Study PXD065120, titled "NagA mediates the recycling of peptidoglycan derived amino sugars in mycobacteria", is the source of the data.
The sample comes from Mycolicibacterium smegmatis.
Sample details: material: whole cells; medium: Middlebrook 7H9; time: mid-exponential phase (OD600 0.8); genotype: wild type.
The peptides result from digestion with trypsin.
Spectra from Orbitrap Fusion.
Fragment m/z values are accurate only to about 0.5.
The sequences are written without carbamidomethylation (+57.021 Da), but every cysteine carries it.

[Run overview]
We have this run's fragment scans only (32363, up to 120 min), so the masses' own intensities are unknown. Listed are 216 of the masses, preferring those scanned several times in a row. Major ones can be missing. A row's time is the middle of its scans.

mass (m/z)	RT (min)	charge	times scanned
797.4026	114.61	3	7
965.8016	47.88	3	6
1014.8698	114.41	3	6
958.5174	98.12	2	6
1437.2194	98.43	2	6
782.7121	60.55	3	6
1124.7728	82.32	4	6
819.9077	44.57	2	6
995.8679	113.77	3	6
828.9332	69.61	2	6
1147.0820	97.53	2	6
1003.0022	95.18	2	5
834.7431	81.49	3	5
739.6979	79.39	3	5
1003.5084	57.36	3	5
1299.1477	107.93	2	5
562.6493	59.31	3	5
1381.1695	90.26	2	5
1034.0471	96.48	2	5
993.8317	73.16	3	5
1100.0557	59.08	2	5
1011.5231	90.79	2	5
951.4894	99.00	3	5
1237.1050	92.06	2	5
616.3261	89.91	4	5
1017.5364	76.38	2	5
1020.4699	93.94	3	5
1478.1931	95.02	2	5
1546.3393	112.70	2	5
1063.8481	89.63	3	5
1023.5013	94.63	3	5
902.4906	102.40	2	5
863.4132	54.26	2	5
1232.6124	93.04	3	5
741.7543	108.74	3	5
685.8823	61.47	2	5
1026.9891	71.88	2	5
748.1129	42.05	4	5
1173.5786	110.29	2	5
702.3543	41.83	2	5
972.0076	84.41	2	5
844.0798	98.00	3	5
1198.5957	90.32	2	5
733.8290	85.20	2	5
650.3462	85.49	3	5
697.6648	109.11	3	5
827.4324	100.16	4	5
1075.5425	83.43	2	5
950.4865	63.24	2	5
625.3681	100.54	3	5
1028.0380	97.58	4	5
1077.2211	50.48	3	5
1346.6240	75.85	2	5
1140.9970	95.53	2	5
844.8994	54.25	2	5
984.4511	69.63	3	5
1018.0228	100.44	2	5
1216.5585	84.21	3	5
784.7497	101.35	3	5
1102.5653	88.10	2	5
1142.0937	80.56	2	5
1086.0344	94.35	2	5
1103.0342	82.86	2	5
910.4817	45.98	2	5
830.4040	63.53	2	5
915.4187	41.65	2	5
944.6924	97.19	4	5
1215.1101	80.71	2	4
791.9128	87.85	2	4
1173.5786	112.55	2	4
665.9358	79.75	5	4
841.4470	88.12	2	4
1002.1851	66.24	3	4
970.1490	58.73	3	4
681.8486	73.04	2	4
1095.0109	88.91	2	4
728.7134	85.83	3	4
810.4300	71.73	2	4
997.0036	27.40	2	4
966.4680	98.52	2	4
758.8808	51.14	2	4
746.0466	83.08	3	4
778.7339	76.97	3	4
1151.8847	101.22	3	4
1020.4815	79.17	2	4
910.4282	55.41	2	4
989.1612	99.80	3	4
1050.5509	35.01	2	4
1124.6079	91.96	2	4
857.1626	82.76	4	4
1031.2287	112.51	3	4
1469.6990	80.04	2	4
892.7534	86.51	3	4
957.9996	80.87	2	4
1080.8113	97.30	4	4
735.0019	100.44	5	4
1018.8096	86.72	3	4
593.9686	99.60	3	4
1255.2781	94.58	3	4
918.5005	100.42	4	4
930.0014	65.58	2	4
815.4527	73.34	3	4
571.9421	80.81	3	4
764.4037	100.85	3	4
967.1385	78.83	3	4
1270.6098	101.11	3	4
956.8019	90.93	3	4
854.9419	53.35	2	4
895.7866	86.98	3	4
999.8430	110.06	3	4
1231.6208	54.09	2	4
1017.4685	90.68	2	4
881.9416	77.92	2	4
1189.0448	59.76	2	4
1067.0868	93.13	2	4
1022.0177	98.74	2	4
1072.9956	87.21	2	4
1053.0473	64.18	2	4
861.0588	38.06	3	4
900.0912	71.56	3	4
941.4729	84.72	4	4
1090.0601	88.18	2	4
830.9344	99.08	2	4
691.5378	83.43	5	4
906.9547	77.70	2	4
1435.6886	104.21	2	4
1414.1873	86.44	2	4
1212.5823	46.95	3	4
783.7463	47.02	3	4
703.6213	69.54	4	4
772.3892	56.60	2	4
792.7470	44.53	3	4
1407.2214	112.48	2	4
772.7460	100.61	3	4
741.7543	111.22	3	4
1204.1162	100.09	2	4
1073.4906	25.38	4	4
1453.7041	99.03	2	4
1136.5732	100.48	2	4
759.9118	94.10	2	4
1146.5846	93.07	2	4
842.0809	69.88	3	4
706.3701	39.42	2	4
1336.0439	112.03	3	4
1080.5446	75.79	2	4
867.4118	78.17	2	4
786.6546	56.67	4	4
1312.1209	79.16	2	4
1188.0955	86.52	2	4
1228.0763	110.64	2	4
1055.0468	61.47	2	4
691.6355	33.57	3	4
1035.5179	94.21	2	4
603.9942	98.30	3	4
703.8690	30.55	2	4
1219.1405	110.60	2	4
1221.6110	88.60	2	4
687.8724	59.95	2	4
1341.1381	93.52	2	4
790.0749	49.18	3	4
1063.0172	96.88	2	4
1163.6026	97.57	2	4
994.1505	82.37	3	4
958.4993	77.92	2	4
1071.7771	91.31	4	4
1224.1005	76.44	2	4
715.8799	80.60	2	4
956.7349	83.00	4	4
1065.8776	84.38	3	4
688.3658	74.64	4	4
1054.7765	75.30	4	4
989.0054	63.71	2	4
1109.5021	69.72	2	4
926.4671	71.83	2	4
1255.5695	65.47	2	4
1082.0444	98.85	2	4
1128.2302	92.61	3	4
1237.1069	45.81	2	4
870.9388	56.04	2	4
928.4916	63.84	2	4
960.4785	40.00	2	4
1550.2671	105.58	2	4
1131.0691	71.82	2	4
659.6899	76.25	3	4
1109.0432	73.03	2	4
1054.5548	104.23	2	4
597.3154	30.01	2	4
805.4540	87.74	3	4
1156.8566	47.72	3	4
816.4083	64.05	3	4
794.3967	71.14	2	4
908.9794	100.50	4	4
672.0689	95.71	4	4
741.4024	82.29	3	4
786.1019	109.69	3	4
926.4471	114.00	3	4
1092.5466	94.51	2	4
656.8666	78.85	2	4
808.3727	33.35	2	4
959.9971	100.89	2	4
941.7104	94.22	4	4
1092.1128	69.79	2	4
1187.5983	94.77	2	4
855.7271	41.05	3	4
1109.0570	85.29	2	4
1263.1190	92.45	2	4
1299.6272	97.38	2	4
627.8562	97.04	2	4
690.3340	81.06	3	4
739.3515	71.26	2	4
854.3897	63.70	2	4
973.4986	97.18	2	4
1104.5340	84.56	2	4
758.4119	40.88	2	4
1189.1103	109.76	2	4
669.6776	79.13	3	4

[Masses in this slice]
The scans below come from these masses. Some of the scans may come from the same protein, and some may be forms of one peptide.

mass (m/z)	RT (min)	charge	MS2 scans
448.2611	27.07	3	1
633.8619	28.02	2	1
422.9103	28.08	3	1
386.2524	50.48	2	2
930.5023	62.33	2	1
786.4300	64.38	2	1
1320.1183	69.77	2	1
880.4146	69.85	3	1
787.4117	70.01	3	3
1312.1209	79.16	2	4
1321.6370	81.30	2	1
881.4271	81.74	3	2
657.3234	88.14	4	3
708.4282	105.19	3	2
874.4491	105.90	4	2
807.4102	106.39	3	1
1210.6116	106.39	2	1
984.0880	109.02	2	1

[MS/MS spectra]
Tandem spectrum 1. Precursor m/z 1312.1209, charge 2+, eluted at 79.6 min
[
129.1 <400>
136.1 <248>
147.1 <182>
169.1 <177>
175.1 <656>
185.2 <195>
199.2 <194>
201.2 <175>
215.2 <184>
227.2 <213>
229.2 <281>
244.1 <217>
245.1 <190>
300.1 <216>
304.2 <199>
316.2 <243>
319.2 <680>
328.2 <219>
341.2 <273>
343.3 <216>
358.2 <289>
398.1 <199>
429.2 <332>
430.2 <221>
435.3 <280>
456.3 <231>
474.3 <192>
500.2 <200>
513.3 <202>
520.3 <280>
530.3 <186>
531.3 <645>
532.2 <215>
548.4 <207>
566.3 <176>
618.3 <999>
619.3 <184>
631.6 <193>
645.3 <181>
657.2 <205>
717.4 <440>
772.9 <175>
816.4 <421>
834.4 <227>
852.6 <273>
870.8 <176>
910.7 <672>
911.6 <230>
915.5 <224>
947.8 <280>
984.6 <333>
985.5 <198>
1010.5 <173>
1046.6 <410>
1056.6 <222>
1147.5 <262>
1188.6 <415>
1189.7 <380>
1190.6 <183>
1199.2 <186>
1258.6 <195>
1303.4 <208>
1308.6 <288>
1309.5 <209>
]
ID: LLTGYIGEHYADEDMVVVSPDSGR (almost certain)
Source protein: Ribose-phosphate pyrophosphokinase (prs, I7FK71)
Ion assignments: 175.1 y1, 319.2 y3, 531.3 y5, 618.3 y6, 717.4 y7, 816.4 y8, 915.5 y9, 1046.6 y10, 1199.2 y22^2, 227.2 b2, 328.2 b3, 548.4 b5, 984.6 b9, 1147.5 b10, 215.2 y2-NH3, 513.3 y5-H2O, 530.3 b5-H2O, 199.2 a2, 520.3 a5, 136.1 imm(Y), 532.2 y5 isotope, 619.3 y6 isotope, 985.5 b9 isotope

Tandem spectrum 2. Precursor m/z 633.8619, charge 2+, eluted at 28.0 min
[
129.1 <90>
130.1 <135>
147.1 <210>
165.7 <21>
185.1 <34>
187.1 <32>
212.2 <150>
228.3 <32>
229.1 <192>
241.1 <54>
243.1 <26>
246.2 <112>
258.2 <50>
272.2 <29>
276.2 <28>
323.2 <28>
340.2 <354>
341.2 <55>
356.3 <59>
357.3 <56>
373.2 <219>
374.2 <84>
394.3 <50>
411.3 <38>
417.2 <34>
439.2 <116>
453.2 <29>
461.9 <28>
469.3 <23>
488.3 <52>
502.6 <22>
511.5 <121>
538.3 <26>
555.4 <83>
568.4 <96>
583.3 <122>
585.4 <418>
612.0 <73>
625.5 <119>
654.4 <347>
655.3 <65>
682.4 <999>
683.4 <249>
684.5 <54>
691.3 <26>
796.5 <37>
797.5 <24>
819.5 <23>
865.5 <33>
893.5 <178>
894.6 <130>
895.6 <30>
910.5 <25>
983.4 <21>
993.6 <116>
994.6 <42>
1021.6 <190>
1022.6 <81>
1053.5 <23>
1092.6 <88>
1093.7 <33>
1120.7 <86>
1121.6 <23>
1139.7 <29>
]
ID: TRDPLVPNQVK (almost certain)
Source protein: Ribose-phosphate pyrophosphokinase (prs, I7FK71)
Ion assignments: 147.1 y1, 246.2 y2, 488.3 y4, 585.4 y5, 894.6 y8, 258.2 b2, 373.2 b3, 583.3 b5, 682.4 b6, 893.5 b8, 1021.6 b9, 511.5 b9^2, 1120.7 b10, 129.1 y1-H2O, 130.1 y1-NH3, 228.3 y2-H2O, 229.1 y2-NH3, 568.4 y5-NH3, 241.1 b2-NH3, 453.2 b4-NH3, 555.4 a5, 865.5 a8, 993.6 a9, 1092.6 a10, 683.4 b6 isotope, 895.6 y8 isotope, 1022.6 b9 isotope, 1121.6 b10 isotope

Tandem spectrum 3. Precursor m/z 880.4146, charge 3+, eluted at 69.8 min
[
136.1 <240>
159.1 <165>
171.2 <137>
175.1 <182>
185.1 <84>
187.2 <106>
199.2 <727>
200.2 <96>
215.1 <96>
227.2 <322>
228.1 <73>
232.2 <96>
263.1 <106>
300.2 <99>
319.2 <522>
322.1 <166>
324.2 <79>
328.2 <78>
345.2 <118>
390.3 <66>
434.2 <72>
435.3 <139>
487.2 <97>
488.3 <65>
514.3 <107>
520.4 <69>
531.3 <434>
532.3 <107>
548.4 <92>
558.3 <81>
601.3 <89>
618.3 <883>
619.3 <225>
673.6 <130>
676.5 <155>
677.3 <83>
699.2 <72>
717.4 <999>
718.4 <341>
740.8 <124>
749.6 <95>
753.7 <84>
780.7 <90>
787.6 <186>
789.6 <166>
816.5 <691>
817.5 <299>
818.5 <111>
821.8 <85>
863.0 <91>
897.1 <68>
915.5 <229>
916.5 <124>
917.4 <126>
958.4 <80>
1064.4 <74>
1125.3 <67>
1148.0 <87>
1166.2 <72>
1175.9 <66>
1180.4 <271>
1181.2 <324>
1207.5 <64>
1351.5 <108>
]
Against scan 1, the neutral mass is about 15.99 Da heavier. The peaks in common include scan 1's b5, y1, y3, y5, y6, y7, y8 and y9. Shifted by that mass, divided by the ion's charge: scan 1's y22^2 to 1207.5.
ID: LLTGYIGEHYADEDM(+15.99)VVVSPDSGR (almost certain)
Source protein: Ribose-phosphate pyrophosphokinase (prs, I7FK71)
Ion assignments: 175.1 y1, 232.2 y2, 319.2 y3, 434.2 y4, 531.3 y5, 618.3 y6, 717.4 y7, 816.5 y8, 915.5 y9, 897.1 y16^2, 1207.5 y22^2, 227.2 b2, 328.2 b3, 548.4 b5, 789.6 b14^2, 863.0 b15^2, 215.1 y2-NH3, 514.3 y5-NH3, 601.3 y6-NH3, 780.7 b14-H2O^2, 199.2 a2, 300.2 a3, 520.4 a5, 136.1 imm(Y), 532.3 y5 isotope, 619.3 y6 isotope, 817.5 y8 isotope, 916.5 y9 isotope

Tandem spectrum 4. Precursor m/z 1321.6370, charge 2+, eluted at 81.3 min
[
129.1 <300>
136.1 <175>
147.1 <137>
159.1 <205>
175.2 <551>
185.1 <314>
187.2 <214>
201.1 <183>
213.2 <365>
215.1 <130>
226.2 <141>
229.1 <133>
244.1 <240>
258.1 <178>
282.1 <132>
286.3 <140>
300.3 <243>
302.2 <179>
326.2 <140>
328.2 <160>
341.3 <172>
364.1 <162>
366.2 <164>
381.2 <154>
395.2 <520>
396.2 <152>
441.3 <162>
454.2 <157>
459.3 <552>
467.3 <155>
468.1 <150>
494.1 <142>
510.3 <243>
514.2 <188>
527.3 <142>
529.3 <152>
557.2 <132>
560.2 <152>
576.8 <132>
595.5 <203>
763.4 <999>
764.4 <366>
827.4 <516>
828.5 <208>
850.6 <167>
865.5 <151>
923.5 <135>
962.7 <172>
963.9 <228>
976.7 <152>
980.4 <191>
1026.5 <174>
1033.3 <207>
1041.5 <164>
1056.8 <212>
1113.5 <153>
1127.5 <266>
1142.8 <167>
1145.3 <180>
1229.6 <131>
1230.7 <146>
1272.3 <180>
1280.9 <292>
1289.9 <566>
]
ID: IVSVDLHTDQIQGFFDGPVDHM(+15.99)R (highly likely)
Source protein: Ribose-phosphate pyrophosphokinase (prs, I7FK71)
Ion assignments: 175.2 y1, 459.3 y3, 827.4 y7, 213.2 b2, 300.3 b3, 514.2 b5, 865.5 b8, 441.3 y3-H2O, 381.2 b4-H2O, 185.1 a2, 828.5 y7 isotope

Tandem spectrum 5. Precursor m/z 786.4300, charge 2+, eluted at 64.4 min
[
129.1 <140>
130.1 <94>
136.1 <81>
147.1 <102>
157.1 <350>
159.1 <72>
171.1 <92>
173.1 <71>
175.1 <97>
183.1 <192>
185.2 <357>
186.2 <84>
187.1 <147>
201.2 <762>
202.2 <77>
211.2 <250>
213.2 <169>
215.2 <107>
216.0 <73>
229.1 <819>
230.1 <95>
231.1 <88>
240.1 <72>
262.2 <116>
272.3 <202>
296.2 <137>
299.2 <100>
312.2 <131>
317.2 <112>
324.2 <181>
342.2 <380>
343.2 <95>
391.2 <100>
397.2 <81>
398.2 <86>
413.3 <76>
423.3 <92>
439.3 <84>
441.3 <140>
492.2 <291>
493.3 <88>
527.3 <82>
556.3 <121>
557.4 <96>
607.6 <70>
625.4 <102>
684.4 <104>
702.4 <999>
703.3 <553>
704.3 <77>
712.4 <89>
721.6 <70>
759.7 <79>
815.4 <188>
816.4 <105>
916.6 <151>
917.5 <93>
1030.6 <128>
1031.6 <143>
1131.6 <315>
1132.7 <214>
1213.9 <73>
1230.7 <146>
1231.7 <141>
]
ID: EVIVTNTLPITEDK (almost certain)
Source protein: Ribose-phosphate pyrophosphokinase (prs, I7FK71)
Ion assignments: 147.1 y1, 262.2 y2, 391.2 y3, 492.2 y4, 702.4 y6, 815.4 y7, 916.6 y8, 1030.6 y9, 1131.6 y10, 1230.7 y11, 229.1 b2, 342.2 b3, 441.3 b4, 129.1 y1-H2O, 684.4 y6-H2O, 211.2 b2-H2O, 324.2 b3-H2O, 423.3 b4-H2O, 201.2 a2, 413.3 a4, 493.3 y4 isotope, 703.3 y6 isotope, 816.4 y7 isotope, 917.5 y8 isotope, 1132.7 y10 isotope, 1231.7 y11 isotope

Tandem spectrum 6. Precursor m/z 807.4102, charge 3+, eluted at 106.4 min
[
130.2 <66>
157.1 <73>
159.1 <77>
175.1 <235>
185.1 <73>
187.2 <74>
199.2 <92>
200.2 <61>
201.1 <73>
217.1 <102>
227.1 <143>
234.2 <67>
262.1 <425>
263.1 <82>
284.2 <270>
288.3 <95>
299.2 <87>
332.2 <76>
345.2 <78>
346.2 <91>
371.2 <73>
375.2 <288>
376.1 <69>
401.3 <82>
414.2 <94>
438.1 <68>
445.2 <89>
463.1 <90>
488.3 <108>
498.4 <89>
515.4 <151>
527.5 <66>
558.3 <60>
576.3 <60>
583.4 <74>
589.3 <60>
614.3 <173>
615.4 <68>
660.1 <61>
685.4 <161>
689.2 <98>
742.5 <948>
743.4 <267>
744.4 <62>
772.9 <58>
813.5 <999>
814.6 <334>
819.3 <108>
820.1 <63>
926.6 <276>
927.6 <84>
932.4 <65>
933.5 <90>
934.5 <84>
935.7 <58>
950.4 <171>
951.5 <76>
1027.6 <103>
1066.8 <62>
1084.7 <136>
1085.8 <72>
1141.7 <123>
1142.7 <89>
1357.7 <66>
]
ID: TCILTDDMIDTGGTIAGAVNLLR (almost certain)
Source protein: Ribose-phosphate pyrophosphokinase (prs, I7FK71)
Ion assignments: 175.1 y1, 288.3 y2, 401.3 y3, 201.1 y3^2, 515.4 y4, 614.3 y5, 685.4 y6, 742.5 y7, 813.5 y8, 926.6 y9, 1027.6 y10, 1084.7 y11, 1141.7 y12, 1357.7 y14, 262.1 b2, 375.2 b3, 488.3 b4, 589.3 b5, 819.3 b7, 950.4 b8, 157.1 y1-H2O, 932.4 b8-H2O, 234.2 a2, 376.1 b3 isotope, 615.4 y5 isotope, 743.4 y7 isotope, 814.6 y8 isotope, 820.1 b7 isotope, 927.6 y9 isotope, 951.5 b8 isotope, 1085.8 y11 isotope, 1142.7 y12 isotope

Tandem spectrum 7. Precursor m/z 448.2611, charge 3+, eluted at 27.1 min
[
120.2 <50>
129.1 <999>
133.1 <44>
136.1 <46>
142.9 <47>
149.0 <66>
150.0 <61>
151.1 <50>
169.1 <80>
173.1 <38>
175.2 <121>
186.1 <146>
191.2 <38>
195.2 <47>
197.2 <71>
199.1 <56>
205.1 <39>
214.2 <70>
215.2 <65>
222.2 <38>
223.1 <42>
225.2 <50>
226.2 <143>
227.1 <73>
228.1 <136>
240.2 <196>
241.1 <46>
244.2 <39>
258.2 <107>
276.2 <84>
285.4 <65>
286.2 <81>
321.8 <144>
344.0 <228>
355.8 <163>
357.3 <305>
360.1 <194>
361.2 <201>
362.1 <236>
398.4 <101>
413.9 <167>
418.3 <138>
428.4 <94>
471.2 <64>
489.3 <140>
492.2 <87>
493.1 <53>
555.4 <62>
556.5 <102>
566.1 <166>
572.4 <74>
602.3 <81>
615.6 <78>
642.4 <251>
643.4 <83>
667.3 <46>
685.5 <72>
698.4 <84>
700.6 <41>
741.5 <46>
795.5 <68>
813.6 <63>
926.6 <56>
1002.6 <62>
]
ID: LVADLLKTAGADR (more likely than not)
Source protein: Ribose-phosphate pyrophosphokinase (prs, I7FK71), if the peptide is right
Ion assignments: 175.2 y1, 361.2 y3, 418.3 y4, 489.3 y5, 360.1 y7^2, 566.1 y11^2, 615.6 y12^2, 492.2 b10^2, 195.2 b2-H2O

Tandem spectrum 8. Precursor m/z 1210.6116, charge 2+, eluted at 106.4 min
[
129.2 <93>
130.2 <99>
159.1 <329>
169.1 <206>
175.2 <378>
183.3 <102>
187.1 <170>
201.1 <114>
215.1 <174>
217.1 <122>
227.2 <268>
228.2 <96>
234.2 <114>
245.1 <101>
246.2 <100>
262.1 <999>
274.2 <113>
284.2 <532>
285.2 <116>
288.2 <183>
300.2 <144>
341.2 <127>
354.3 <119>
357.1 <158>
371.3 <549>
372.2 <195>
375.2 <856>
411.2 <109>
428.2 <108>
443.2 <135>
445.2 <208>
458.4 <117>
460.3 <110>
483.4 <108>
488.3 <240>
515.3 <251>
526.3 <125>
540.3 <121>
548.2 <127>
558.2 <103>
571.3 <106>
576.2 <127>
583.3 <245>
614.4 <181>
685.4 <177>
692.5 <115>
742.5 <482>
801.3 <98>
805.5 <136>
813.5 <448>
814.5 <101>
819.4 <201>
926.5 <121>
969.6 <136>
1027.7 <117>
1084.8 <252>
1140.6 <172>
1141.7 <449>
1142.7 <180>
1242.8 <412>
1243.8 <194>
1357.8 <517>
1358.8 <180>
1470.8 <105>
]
The same neutral mass as scan 6, in a different charge state and at about the same time. Shared peaks include that scan's y6, y7, y8, y9, y10, y11, y12 and y14.
ID: TCILTDDMIDTGGTIAGAVNLLR (almost certain)
Source protein: Ribose-phosphate pyrophosphokinase (prs, I7FK71)
Ion assignments: 175.2 y1, 288.2 y2, 515.3 y4, 614.4 y5, 685.4 y6, 742.5 y7, 813.5 y8, 926.5 y9, 1027.7 y10, 1084.8 y11, 1141.7 y12, 1242.8 y13, 1357.8 y14, 1470.8 y15, 262.1 b2, 375.2 b3, 488.3 b4, 819.4 b7, 357.1 b3-H2O, 801.3 b7-H2O, 234.2 a2, 460.3 a4, 571.3 b5-H2O or y12^2, 814.5 y8 isotope, 1142.7 y12 isotope, 1243.8 y13 isotope, 1358.8 y14 isotope

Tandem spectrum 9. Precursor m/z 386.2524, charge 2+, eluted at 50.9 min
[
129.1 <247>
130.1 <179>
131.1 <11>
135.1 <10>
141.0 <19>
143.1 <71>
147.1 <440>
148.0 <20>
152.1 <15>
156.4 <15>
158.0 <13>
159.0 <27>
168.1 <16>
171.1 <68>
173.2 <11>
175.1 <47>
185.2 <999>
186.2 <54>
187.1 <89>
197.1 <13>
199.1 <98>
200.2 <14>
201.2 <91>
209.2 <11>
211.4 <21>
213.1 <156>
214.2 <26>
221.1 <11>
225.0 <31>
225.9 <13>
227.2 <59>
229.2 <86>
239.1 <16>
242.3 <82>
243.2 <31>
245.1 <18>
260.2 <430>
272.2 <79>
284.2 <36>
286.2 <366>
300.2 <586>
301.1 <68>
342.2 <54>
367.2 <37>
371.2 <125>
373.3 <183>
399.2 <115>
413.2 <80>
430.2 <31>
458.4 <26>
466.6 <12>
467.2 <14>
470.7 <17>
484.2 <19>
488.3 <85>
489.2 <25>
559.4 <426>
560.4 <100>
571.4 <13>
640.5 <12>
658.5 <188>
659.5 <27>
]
ID: LVADLLK (almost certain)
Source protein: Ribose-phosphate pyrophosphokinase (prs, I7FK71)
Ion assignments: 147.1 y1, 260.2 y2, 373.3 y3, 488.3 y4, 559.4 y5, 658.5 y6, 213.1 b2, 284.2 b3, 399.2 b4, 129.1 y1-H2O, 242.3 y2-H2O, 185.2 a2, 371.2 a4, 489.2 y4 isotope, 560.4 y5 isotope, 659.5 y6 isotope

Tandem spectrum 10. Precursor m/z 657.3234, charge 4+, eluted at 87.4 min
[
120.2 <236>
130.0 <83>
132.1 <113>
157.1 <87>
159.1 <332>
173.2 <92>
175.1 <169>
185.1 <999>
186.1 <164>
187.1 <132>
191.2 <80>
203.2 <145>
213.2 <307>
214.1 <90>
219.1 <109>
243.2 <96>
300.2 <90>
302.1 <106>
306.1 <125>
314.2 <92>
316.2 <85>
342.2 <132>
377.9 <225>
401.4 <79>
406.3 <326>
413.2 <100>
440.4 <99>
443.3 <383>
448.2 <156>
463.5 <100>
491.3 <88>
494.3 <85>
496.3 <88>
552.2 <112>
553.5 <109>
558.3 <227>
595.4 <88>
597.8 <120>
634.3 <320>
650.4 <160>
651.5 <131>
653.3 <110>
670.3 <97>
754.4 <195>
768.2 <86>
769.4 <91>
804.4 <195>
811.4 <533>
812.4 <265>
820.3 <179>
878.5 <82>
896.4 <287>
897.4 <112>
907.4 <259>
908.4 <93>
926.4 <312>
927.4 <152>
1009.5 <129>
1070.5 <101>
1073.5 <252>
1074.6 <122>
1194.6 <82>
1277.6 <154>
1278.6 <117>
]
Against scan 4, the neutral mass is about 15.99 Da lighter. Shared peaks include that scan's b2, b3 and y1. Moved by the same mass: scan 4's y3 to 443.3, y7 to 811.4.
ID: IVSVDLHTDQIQGFFDGPVDHMR (almost certain)
Source protein: Ribose-phosphate pyrophosphokinase (prs, I7FK71)
Ion assignments: 175.1 y1, 306.1 y2, 443.3 y3, 558.3 y4, 754.4 y6, 377.9 y6^2, 811.4 y7, 406.3 y7^2, 926.4 y8, 1073.5 y9, 1277.6 y11, 213.2 b2, 300.2 b3, 157.1 y1-H2O, 496.3 b5-H2O, 185.1 a2, 120.2 imm(F), 812.4 y7 isotope, 927.4 y8 isotope, 1074.6 y9 isotope, 1278.6 y11 isotope

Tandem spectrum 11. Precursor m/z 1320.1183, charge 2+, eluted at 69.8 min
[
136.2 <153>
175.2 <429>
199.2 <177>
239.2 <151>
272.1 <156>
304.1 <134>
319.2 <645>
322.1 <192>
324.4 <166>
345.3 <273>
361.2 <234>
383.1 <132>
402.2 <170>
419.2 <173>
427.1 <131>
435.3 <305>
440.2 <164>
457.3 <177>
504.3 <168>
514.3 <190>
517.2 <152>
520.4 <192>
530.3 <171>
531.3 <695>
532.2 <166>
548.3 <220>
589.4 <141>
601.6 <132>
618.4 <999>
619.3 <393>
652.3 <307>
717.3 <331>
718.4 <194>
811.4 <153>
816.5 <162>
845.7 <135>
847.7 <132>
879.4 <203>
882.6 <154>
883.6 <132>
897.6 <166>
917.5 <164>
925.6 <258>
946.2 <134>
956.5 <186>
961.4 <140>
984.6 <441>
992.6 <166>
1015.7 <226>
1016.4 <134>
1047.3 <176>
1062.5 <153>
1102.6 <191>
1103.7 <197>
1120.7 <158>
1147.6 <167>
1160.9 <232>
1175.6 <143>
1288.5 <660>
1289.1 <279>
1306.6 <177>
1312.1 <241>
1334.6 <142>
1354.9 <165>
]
Same neutral mass as scan 3, at another charge and at about the same time. Shared peaks include scan 3's b5, y1, y3, y5, y6, y7 and y8.
ID: LLTGYIGEHYADEDM(+15.99)VVVSPDSGR (almost certain)
Source protein: Ribose-phosphate pyrophosphokinase (prs, I7FK71)
Ion assignments: 175.2 y1, 319.2 y3, 531.3 y5, 618.4 y6, 717.3 y7, 816.5 y8, 1062.5 y10, 1306.6 y12, 961.4 y17^2, 548.3 b5, 718.4 b7, 984.6 b9, 1147.6 b10, 1103.7 b20^2, 530.3 b5-H2O, 199.2 a2, 520.4 a5, 956.5 a9, 136.2 imm(Y), 532.2 y5 isotope, 619.3 y6 isotope

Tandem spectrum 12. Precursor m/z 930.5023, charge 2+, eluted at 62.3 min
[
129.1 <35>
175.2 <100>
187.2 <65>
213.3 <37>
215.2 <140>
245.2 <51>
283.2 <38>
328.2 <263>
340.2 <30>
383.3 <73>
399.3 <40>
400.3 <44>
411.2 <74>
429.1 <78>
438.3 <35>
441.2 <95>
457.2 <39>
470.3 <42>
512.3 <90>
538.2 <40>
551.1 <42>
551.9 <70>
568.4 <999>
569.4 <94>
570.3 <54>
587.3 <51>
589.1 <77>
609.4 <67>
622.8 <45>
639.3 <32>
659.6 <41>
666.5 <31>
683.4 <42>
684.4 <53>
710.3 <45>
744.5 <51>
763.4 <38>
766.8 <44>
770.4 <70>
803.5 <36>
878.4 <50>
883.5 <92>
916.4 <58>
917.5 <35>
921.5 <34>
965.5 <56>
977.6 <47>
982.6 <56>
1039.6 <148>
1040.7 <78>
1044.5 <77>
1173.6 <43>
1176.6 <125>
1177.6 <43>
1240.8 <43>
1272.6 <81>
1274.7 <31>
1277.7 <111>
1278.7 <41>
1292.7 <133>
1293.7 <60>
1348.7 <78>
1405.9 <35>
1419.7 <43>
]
ID: DVIIAATHGVLSDPAPQR (almost certain)
Source protein: Ribose-phosphate pyrophosphokinase (prs, I7FK71)
Ion assignments: 175.2 y1, 400.3 y3, 568.4 y5, 683.4 y6, 770.4 y7, 883.5 y8, 982.6 y9, 1039.6 y10, 1176.6 y11, 1277.7 y12, 639.3 y12^2, 1348.7 y13, 1419.7 y14, 215.2 b2, 328.2 b3, 441.2 b4, 512.3 b5, 684.4 b7, 878.4 b9, 977.6 b10, 1292.7 b13, 383.3 y3-NH3, 965.5 y9-NH3, 666.5 b7-H2O, 803.5 b8-H2O, 1274.7 b13-H2O, 187.2 a2, 921.5 p-H2O^2, 569.4 y5 isotope, 1040.7 y10 isotope, 1278.7 y12 isotope, 1293.7 b13 isotope

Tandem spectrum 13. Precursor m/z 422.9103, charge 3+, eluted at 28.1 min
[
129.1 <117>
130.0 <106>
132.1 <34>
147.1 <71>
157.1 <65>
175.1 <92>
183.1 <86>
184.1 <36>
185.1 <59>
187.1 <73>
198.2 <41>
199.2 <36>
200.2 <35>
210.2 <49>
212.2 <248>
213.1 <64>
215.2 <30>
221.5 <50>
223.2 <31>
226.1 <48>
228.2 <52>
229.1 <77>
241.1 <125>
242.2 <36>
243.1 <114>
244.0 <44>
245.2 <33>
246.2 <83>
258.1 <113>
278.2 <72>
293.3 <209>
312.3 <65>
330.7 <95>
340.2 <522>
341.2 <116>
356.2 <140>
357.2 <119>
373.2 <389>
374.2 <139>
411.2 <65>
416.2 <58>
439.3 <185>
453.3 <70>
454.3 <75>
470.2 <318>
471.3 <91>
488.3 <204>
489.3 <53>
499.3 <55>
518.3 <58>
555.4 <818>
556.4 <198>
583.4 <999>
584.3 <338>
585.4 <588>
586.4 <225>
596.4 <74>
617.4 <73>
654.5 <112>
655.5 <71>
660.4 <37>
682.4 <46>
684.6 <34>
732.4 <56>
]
The same neutral mass as scan 2, at another charge and at about the same time. Shared peaks include scan 2's b2, b3, b6, y1, y2, y4 and y5.
ID: TRDPLVPNQVK (almost certain)
Source protein: Ribose-phosphate pyrophosphokinase (prs, I7FK71)
Ion assignments: 147.1 y1, 246.2 y2, 488.3 y4, 585.4 y5, 293.3 y5^2, 258.1 b2, 373.2 b3, 470.2 b4, 682.4 b6, 129.1 y1-H2O, 228.2 y2-H2O, 229.1 y2-NH3, 241.1 b2-NH3, 356.2 b3-NH3 or y3-H2O, 583.4 b5 or y10^2, 489.3 y4 isotope, 586.4 y5 isotope

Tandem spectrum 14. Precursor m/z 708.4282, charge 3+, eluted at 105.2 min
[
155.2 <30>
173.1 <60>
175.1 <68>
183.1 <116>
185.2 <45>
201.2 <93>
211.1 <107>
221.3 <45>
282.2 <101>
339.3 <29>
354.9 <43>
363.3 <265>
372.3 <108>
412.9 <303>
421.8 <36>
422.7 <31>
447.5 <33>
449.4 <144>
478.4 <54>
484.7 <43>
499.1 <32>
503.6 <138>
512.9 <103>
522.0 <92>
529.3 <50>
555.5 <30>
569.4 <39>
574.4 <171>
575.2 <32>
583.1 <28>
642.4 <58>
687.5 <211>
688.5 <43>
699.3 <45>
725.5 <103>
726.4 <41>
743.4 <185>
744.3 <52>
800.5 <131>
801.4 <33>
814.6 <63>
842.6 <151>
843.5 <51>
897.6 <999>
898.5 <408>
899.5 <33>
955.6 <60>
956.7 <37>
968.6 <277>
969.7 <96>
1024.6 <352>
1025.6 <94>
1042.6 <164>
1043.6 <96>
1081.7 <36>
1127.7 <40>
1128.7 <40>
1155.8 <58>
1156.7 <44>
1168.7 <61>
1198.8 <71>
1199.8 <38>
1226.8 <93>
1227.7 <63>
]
ID: RFPQLTVLSIAPLLANTIR (almost certain)
Source protein: Ribose-phosphate pyrophosphokinase (prs, I7FK71)
Ion assignments: 175.1 y1, 574.4 y5, 687.5 y6, 800.5 y7, 897.6 y8, 449.4 y8^2, 968.6 y9, 1081.7 y10, 1168.7 y11, 201.2 b3^2, 529.3 b4, 642.4 b5, 743.4 b6, 842.6 b7, 421.8 b7^2, 955.6 b8, 478.4 b8^2, 1042.6 b9, 522.0 b9^2, 1155.8 b10, 1226.8 b11, 725.5 b6-H2O, 412.9 b7-H2O^2, 1024.6 b9-H2O, 512.9 b9-H2O^2, 569.4 b10-H2O^2, 372.3 b6^2 or y3-NH3, 575.2 y5 isotope, 688.5 y6 isotope, 744.3 b6 isotope, 801.4 y7 isotope, 843.5 b7 isotope, 898.5 y8 isotope, 956.7 b8 isotope, 969.7 y9 isotope, 1025.6 b9-H2O isotope, 1043.6 b9 isotope, 1156.7 b10 isotope, 1227.7 b11 isotope

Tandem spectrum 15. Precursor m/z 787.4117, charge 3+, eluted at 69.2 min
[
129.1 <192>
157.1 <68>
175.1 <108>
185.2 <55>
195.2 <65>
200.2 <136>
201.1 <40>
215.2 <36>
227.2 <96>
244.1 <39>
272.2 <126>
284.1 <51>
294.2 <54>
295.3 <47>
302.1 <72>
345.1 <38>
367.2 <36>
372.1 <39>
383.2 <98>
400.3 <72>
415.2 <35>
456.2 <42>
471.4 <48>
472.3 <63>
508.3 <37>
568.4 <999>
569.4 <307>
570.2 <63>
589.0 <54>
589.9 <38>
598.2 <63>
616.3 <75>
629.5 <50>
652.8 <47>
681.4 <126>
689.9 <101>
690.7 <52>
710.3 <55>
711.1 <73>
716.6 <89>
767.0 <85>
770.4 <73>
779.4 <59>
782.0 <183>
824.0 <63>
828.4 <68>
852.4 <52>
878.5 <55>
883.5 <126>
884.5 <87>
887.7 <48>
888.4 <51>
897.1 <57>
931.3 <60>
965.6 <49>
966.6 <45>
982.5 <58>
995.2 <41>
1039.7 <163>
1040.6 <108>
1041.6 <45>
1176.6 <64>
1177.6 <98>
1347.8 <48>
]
Compared with scan 12, this peptide measures about 500.22 Da heavier. Recurring here: that scan's y1, y3, y5, y7, y8, y9, y10 and y11. Shifted by that mass: scan 12's b3 to 828.4 (b8 here).
ID: EDGAKDVIIAATHGVLSDPAPQR (almost certain)
Source protein: Ribose-phosphate pyrophosphokinase (prs, I7FK71)
Ion assignments: 175.1 y1, 400.3 y3, 568.4 y5, 770.4 y7, 883.5 y8, 982.5 y9, 1039.7 y10, 1176.6 y11, 589.0 y11^2, 710.3 y14^2, 767.0 y15^2, 302.1 b3, 616.3 b6, 828.4 b8, 689.9 b14^2, 897.1 b18^2, 157.1 y1-H2O, 383.2 y3-NH3, 965.6 y9-NH3, 284.1 b3-H2O, 598.2 b6-H2O, 227.2 b2-H2O or y4-H2O^2, 569.4 y5 isotope, 884.5 y8 isotope, 1040.6 y10 isotope

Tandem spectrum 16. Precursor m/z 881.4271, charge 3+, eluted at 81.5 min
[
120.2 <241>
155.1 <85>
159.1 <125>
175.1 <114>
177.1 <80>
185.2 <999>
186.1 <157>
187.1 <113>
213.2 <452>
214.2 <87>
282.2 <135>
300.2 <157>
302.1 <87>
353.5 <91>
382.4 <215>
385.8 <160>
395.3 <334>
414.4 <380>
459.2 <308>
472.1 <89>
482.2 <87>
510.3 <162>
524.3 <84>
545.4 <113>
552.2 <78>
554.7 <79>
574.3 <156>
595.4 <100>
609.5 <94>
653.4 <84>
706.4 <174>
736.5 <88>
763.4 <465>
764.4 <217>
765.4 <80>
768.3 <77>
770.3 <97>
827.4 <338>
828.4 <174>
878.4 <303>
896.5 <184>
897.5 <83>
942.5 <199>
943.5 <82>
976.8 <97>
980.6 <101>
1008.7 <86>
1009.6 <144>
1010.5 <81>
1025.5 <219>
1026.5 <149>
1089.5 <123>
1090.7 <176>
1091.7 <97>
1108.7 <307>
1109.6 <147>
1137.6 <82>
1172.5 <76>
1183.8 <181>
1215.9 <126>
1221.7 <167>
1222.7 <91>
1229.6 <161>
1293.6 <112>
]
The same neutral mass as scan 4, in a different charge state and at about the same time. Shared peaks include that scan's b2, b3, y1, y3 and y7.
ID: IVSVDLHTDQIQGFFDGPVDHM(+15.99)R (almost certain)
Source protein: Ribose-phosphate pyrophosphokinase (prs, I7FK71)
Ion assignments: 175.1 y1, 459.2 y3, 574.3 y4, 770.3 y6, 385.8 y6^2, 827.4 y7, 414.4 y7^2, 942.5 y8, 1089.5 y9, 545.4 y9^2, 1293.6 y11, 1008.7 y17^2, 1172.5 y20^2, 1215.9 y21^2, 213.2 b2, 300.2 b3, 980.6 b9, 1108.7 b10, 554.7 b10^2, 1221.7 b11, 282.2 b3-H2O, 609.5 b6-H2O, 1090.7 b10-H2O, 185.2 a2, 736.5 a7, 120.2 imm(F), 828.4 y7 isotope, 943.5 y8 isotope, 1091.7 b10-H2O isotope, 1109.6 b10 isotope, 1222.7 b11 isotope

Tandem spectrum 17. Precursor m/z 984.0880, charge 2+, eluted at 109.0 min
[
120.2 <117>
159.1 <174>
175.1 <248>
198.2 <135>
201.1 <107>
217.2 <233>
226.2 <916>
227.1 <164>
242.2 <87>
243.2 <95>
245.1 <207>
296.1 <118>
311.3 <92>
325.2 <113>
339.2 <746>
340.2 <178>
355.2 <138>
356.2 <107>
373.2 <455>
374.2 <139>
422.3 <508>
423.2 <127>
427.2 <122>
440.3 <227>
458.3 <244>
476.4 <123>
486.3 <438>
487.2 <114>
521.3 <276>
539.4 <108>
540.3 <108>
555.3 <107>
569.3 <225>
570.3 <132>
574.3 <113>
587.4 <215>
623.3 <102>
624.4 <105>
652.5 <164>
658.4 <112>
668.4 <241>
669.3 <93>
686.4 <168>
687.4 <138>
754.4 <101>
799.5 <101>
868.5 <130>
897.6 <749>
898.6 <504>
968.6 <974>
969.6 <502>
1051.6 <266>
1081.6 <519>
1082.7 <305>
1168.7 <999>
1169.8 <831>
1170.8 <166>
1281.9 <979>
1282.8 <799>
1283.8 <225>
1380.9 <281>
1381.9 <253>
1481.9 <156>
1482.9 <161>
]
Compared with scan 14, the neutral mass is about 156.10 Da lighter. Recurring here: that scan's y1, y5, y8, y9, y10 and y11. Shifted by that mass: that scan's b4 to 373.2 (b3 here), b5 to 486.3 (b4 here), b6 to 587.4 (b5 here), b7 to 686.4 (b6 here), b8 to 799.5 (b7 here).
ID: FPQLTVLSIAPLLANTIR (almost certain)
Source protein: Ribose-phosphate pyrophosphokinase (prs, I7FK71)
Ion assignments: 175.1 y1, 574.3 y5, 897.6 y8, 968.6 y9, 1081.6 y10, 1168.7 y11, 1281.9 y12, 1380.9 y13, 1481.9 y14, 245.1 b2, 373.2 b3, 486.3 b4, 587.4 b5, 686.4 b6, 799.5 b7, 355.2 b3-H2O, 569.3 b5-H2O, 668.4 b6-H2O, 868.5 b8-H2O, 217.2 a2, 458.3 a4, 658.4 a6, 374.2 b3 isotope, 487.2 b4 isotope, 898.6 y8 isotope, 969.6 y9 isotope, 1082.7 y10 isotope, 1169.8 y11 isotope, 1282.8 y12 isotope, 1381.9 y13 isotope, 1482.9 y14 isotope

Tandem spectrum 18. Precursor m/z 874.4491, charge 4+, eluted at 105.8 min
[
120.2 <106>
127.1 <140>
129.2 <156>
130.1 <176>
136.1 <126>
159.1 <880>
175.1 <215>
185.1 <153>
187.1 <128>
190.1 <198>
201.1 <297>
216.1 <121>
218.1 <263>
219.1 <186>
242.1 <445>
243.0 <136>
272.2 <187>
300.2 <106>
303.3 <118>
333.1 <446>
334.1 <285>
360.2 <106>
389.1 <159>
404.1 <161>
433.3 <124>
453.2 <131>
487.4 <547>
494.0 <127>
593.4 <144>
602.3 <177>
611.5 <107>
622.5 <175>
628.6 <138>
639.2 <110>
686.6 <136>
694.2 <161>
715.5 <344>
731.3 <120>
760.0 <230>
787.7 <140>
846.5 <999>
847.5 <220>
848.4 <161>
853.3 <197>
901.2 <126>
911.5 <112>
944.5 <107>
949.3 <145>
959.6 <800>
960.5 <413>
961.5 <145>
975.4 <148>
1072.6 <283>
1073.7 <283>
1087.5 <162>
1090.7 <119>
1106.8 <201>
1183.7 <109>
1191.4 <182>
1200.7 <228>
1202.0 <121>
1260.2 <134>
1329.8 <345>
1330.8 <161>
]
ID: GCDAFVLQSHPAPLNQWLMEQLIMIDALKR (almost certain)
Source protein: Ribose-phosphate pyrophosphokinase (prs, I7FK71)
Ion assignments: 175.1 y1, 303.3 y2, 487.4 y4, 602.3 y5, 715.5 y6, 846.5 y7, 959.6 y8, 1072.6 y9, 1200.7 y10, 1329.8 y11, 944.5 y15^2, 1106.8 y18^2, 949.3 y24^3, 218.1 b2, 333.1 b3, 404.1 b4, 1183.7 y10-NH3, 190.1 a2, 1087.5 a10 or y28-H2O^3, 159.1 imm(W), 847.5 y7 isotope, 960.5 y8 isotope, 1330.8 y11 isotope

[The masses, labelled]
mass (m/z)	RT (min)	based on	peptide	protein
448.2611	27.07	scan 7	LVADLLKTAGADR (uncertain)	prs, if the peptide is right
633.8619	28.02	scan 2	TRDPLVPNQVK	prs
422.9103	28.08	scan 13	TRDPLVPNQVK	prs
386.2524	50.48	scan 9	LVADLLK	prs
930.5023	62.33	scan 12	DVIIAATHGVLSDPAPQR	prs
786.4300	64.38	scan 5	EVIVTNTLPITEDK	prs
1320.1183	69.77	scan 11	LLTGYIGEHYADEDM(+15.99)VVVSPDSGR	prs
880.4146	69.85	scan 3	LLTGYIGEHYADEDM(+15.99)VVVSPDSGR	prs
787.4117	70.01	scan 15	EDGAKDVIIAATHGVLSDPAPQR	prs
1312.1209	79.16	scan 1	LLTGYIGEHYADEDMVVVSPDSGR	prs
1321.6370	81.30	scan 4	IVSVDLHTDQIQGFFDGPVDHM(+15.99)R	prs
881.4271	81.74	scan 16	IVSVDLHTDQIQGFFDGPVDHM(+15.99)R	prs
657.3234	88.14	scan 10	IVSVDLHTDQIQGFFDGPVDHMR	prs
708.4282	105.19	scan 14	RFPQLTVLSIAPLLANTIR	prs
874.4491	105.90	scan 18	GCDAFVLQSHPAPLNQWLMEQLIMIDALKR	prs
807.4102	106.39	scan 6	TCILTDDMIDTGGTIAGAVNLLR	prs
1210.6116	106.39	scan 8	TCILTDDMIDTGGTIAGAVNLLR	prs
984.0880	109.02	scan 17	FPQLTVLSIAPLLANTIR	prs

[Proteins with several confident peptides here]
- Scans 1, 2, 3, 4, 5, 6, 8, 9, 10, 11, 12, 13, 14, 15, 16, 17 and 18: 11 peptides of Ribose-phosphate pyrophosphokinase (prs, I7FK71). These scans cover residues 58-87, 119-125, 132-154, 158-181, 203-213, 225-270 and 278-310 of its 326 residues. Scan 7 may belong here too.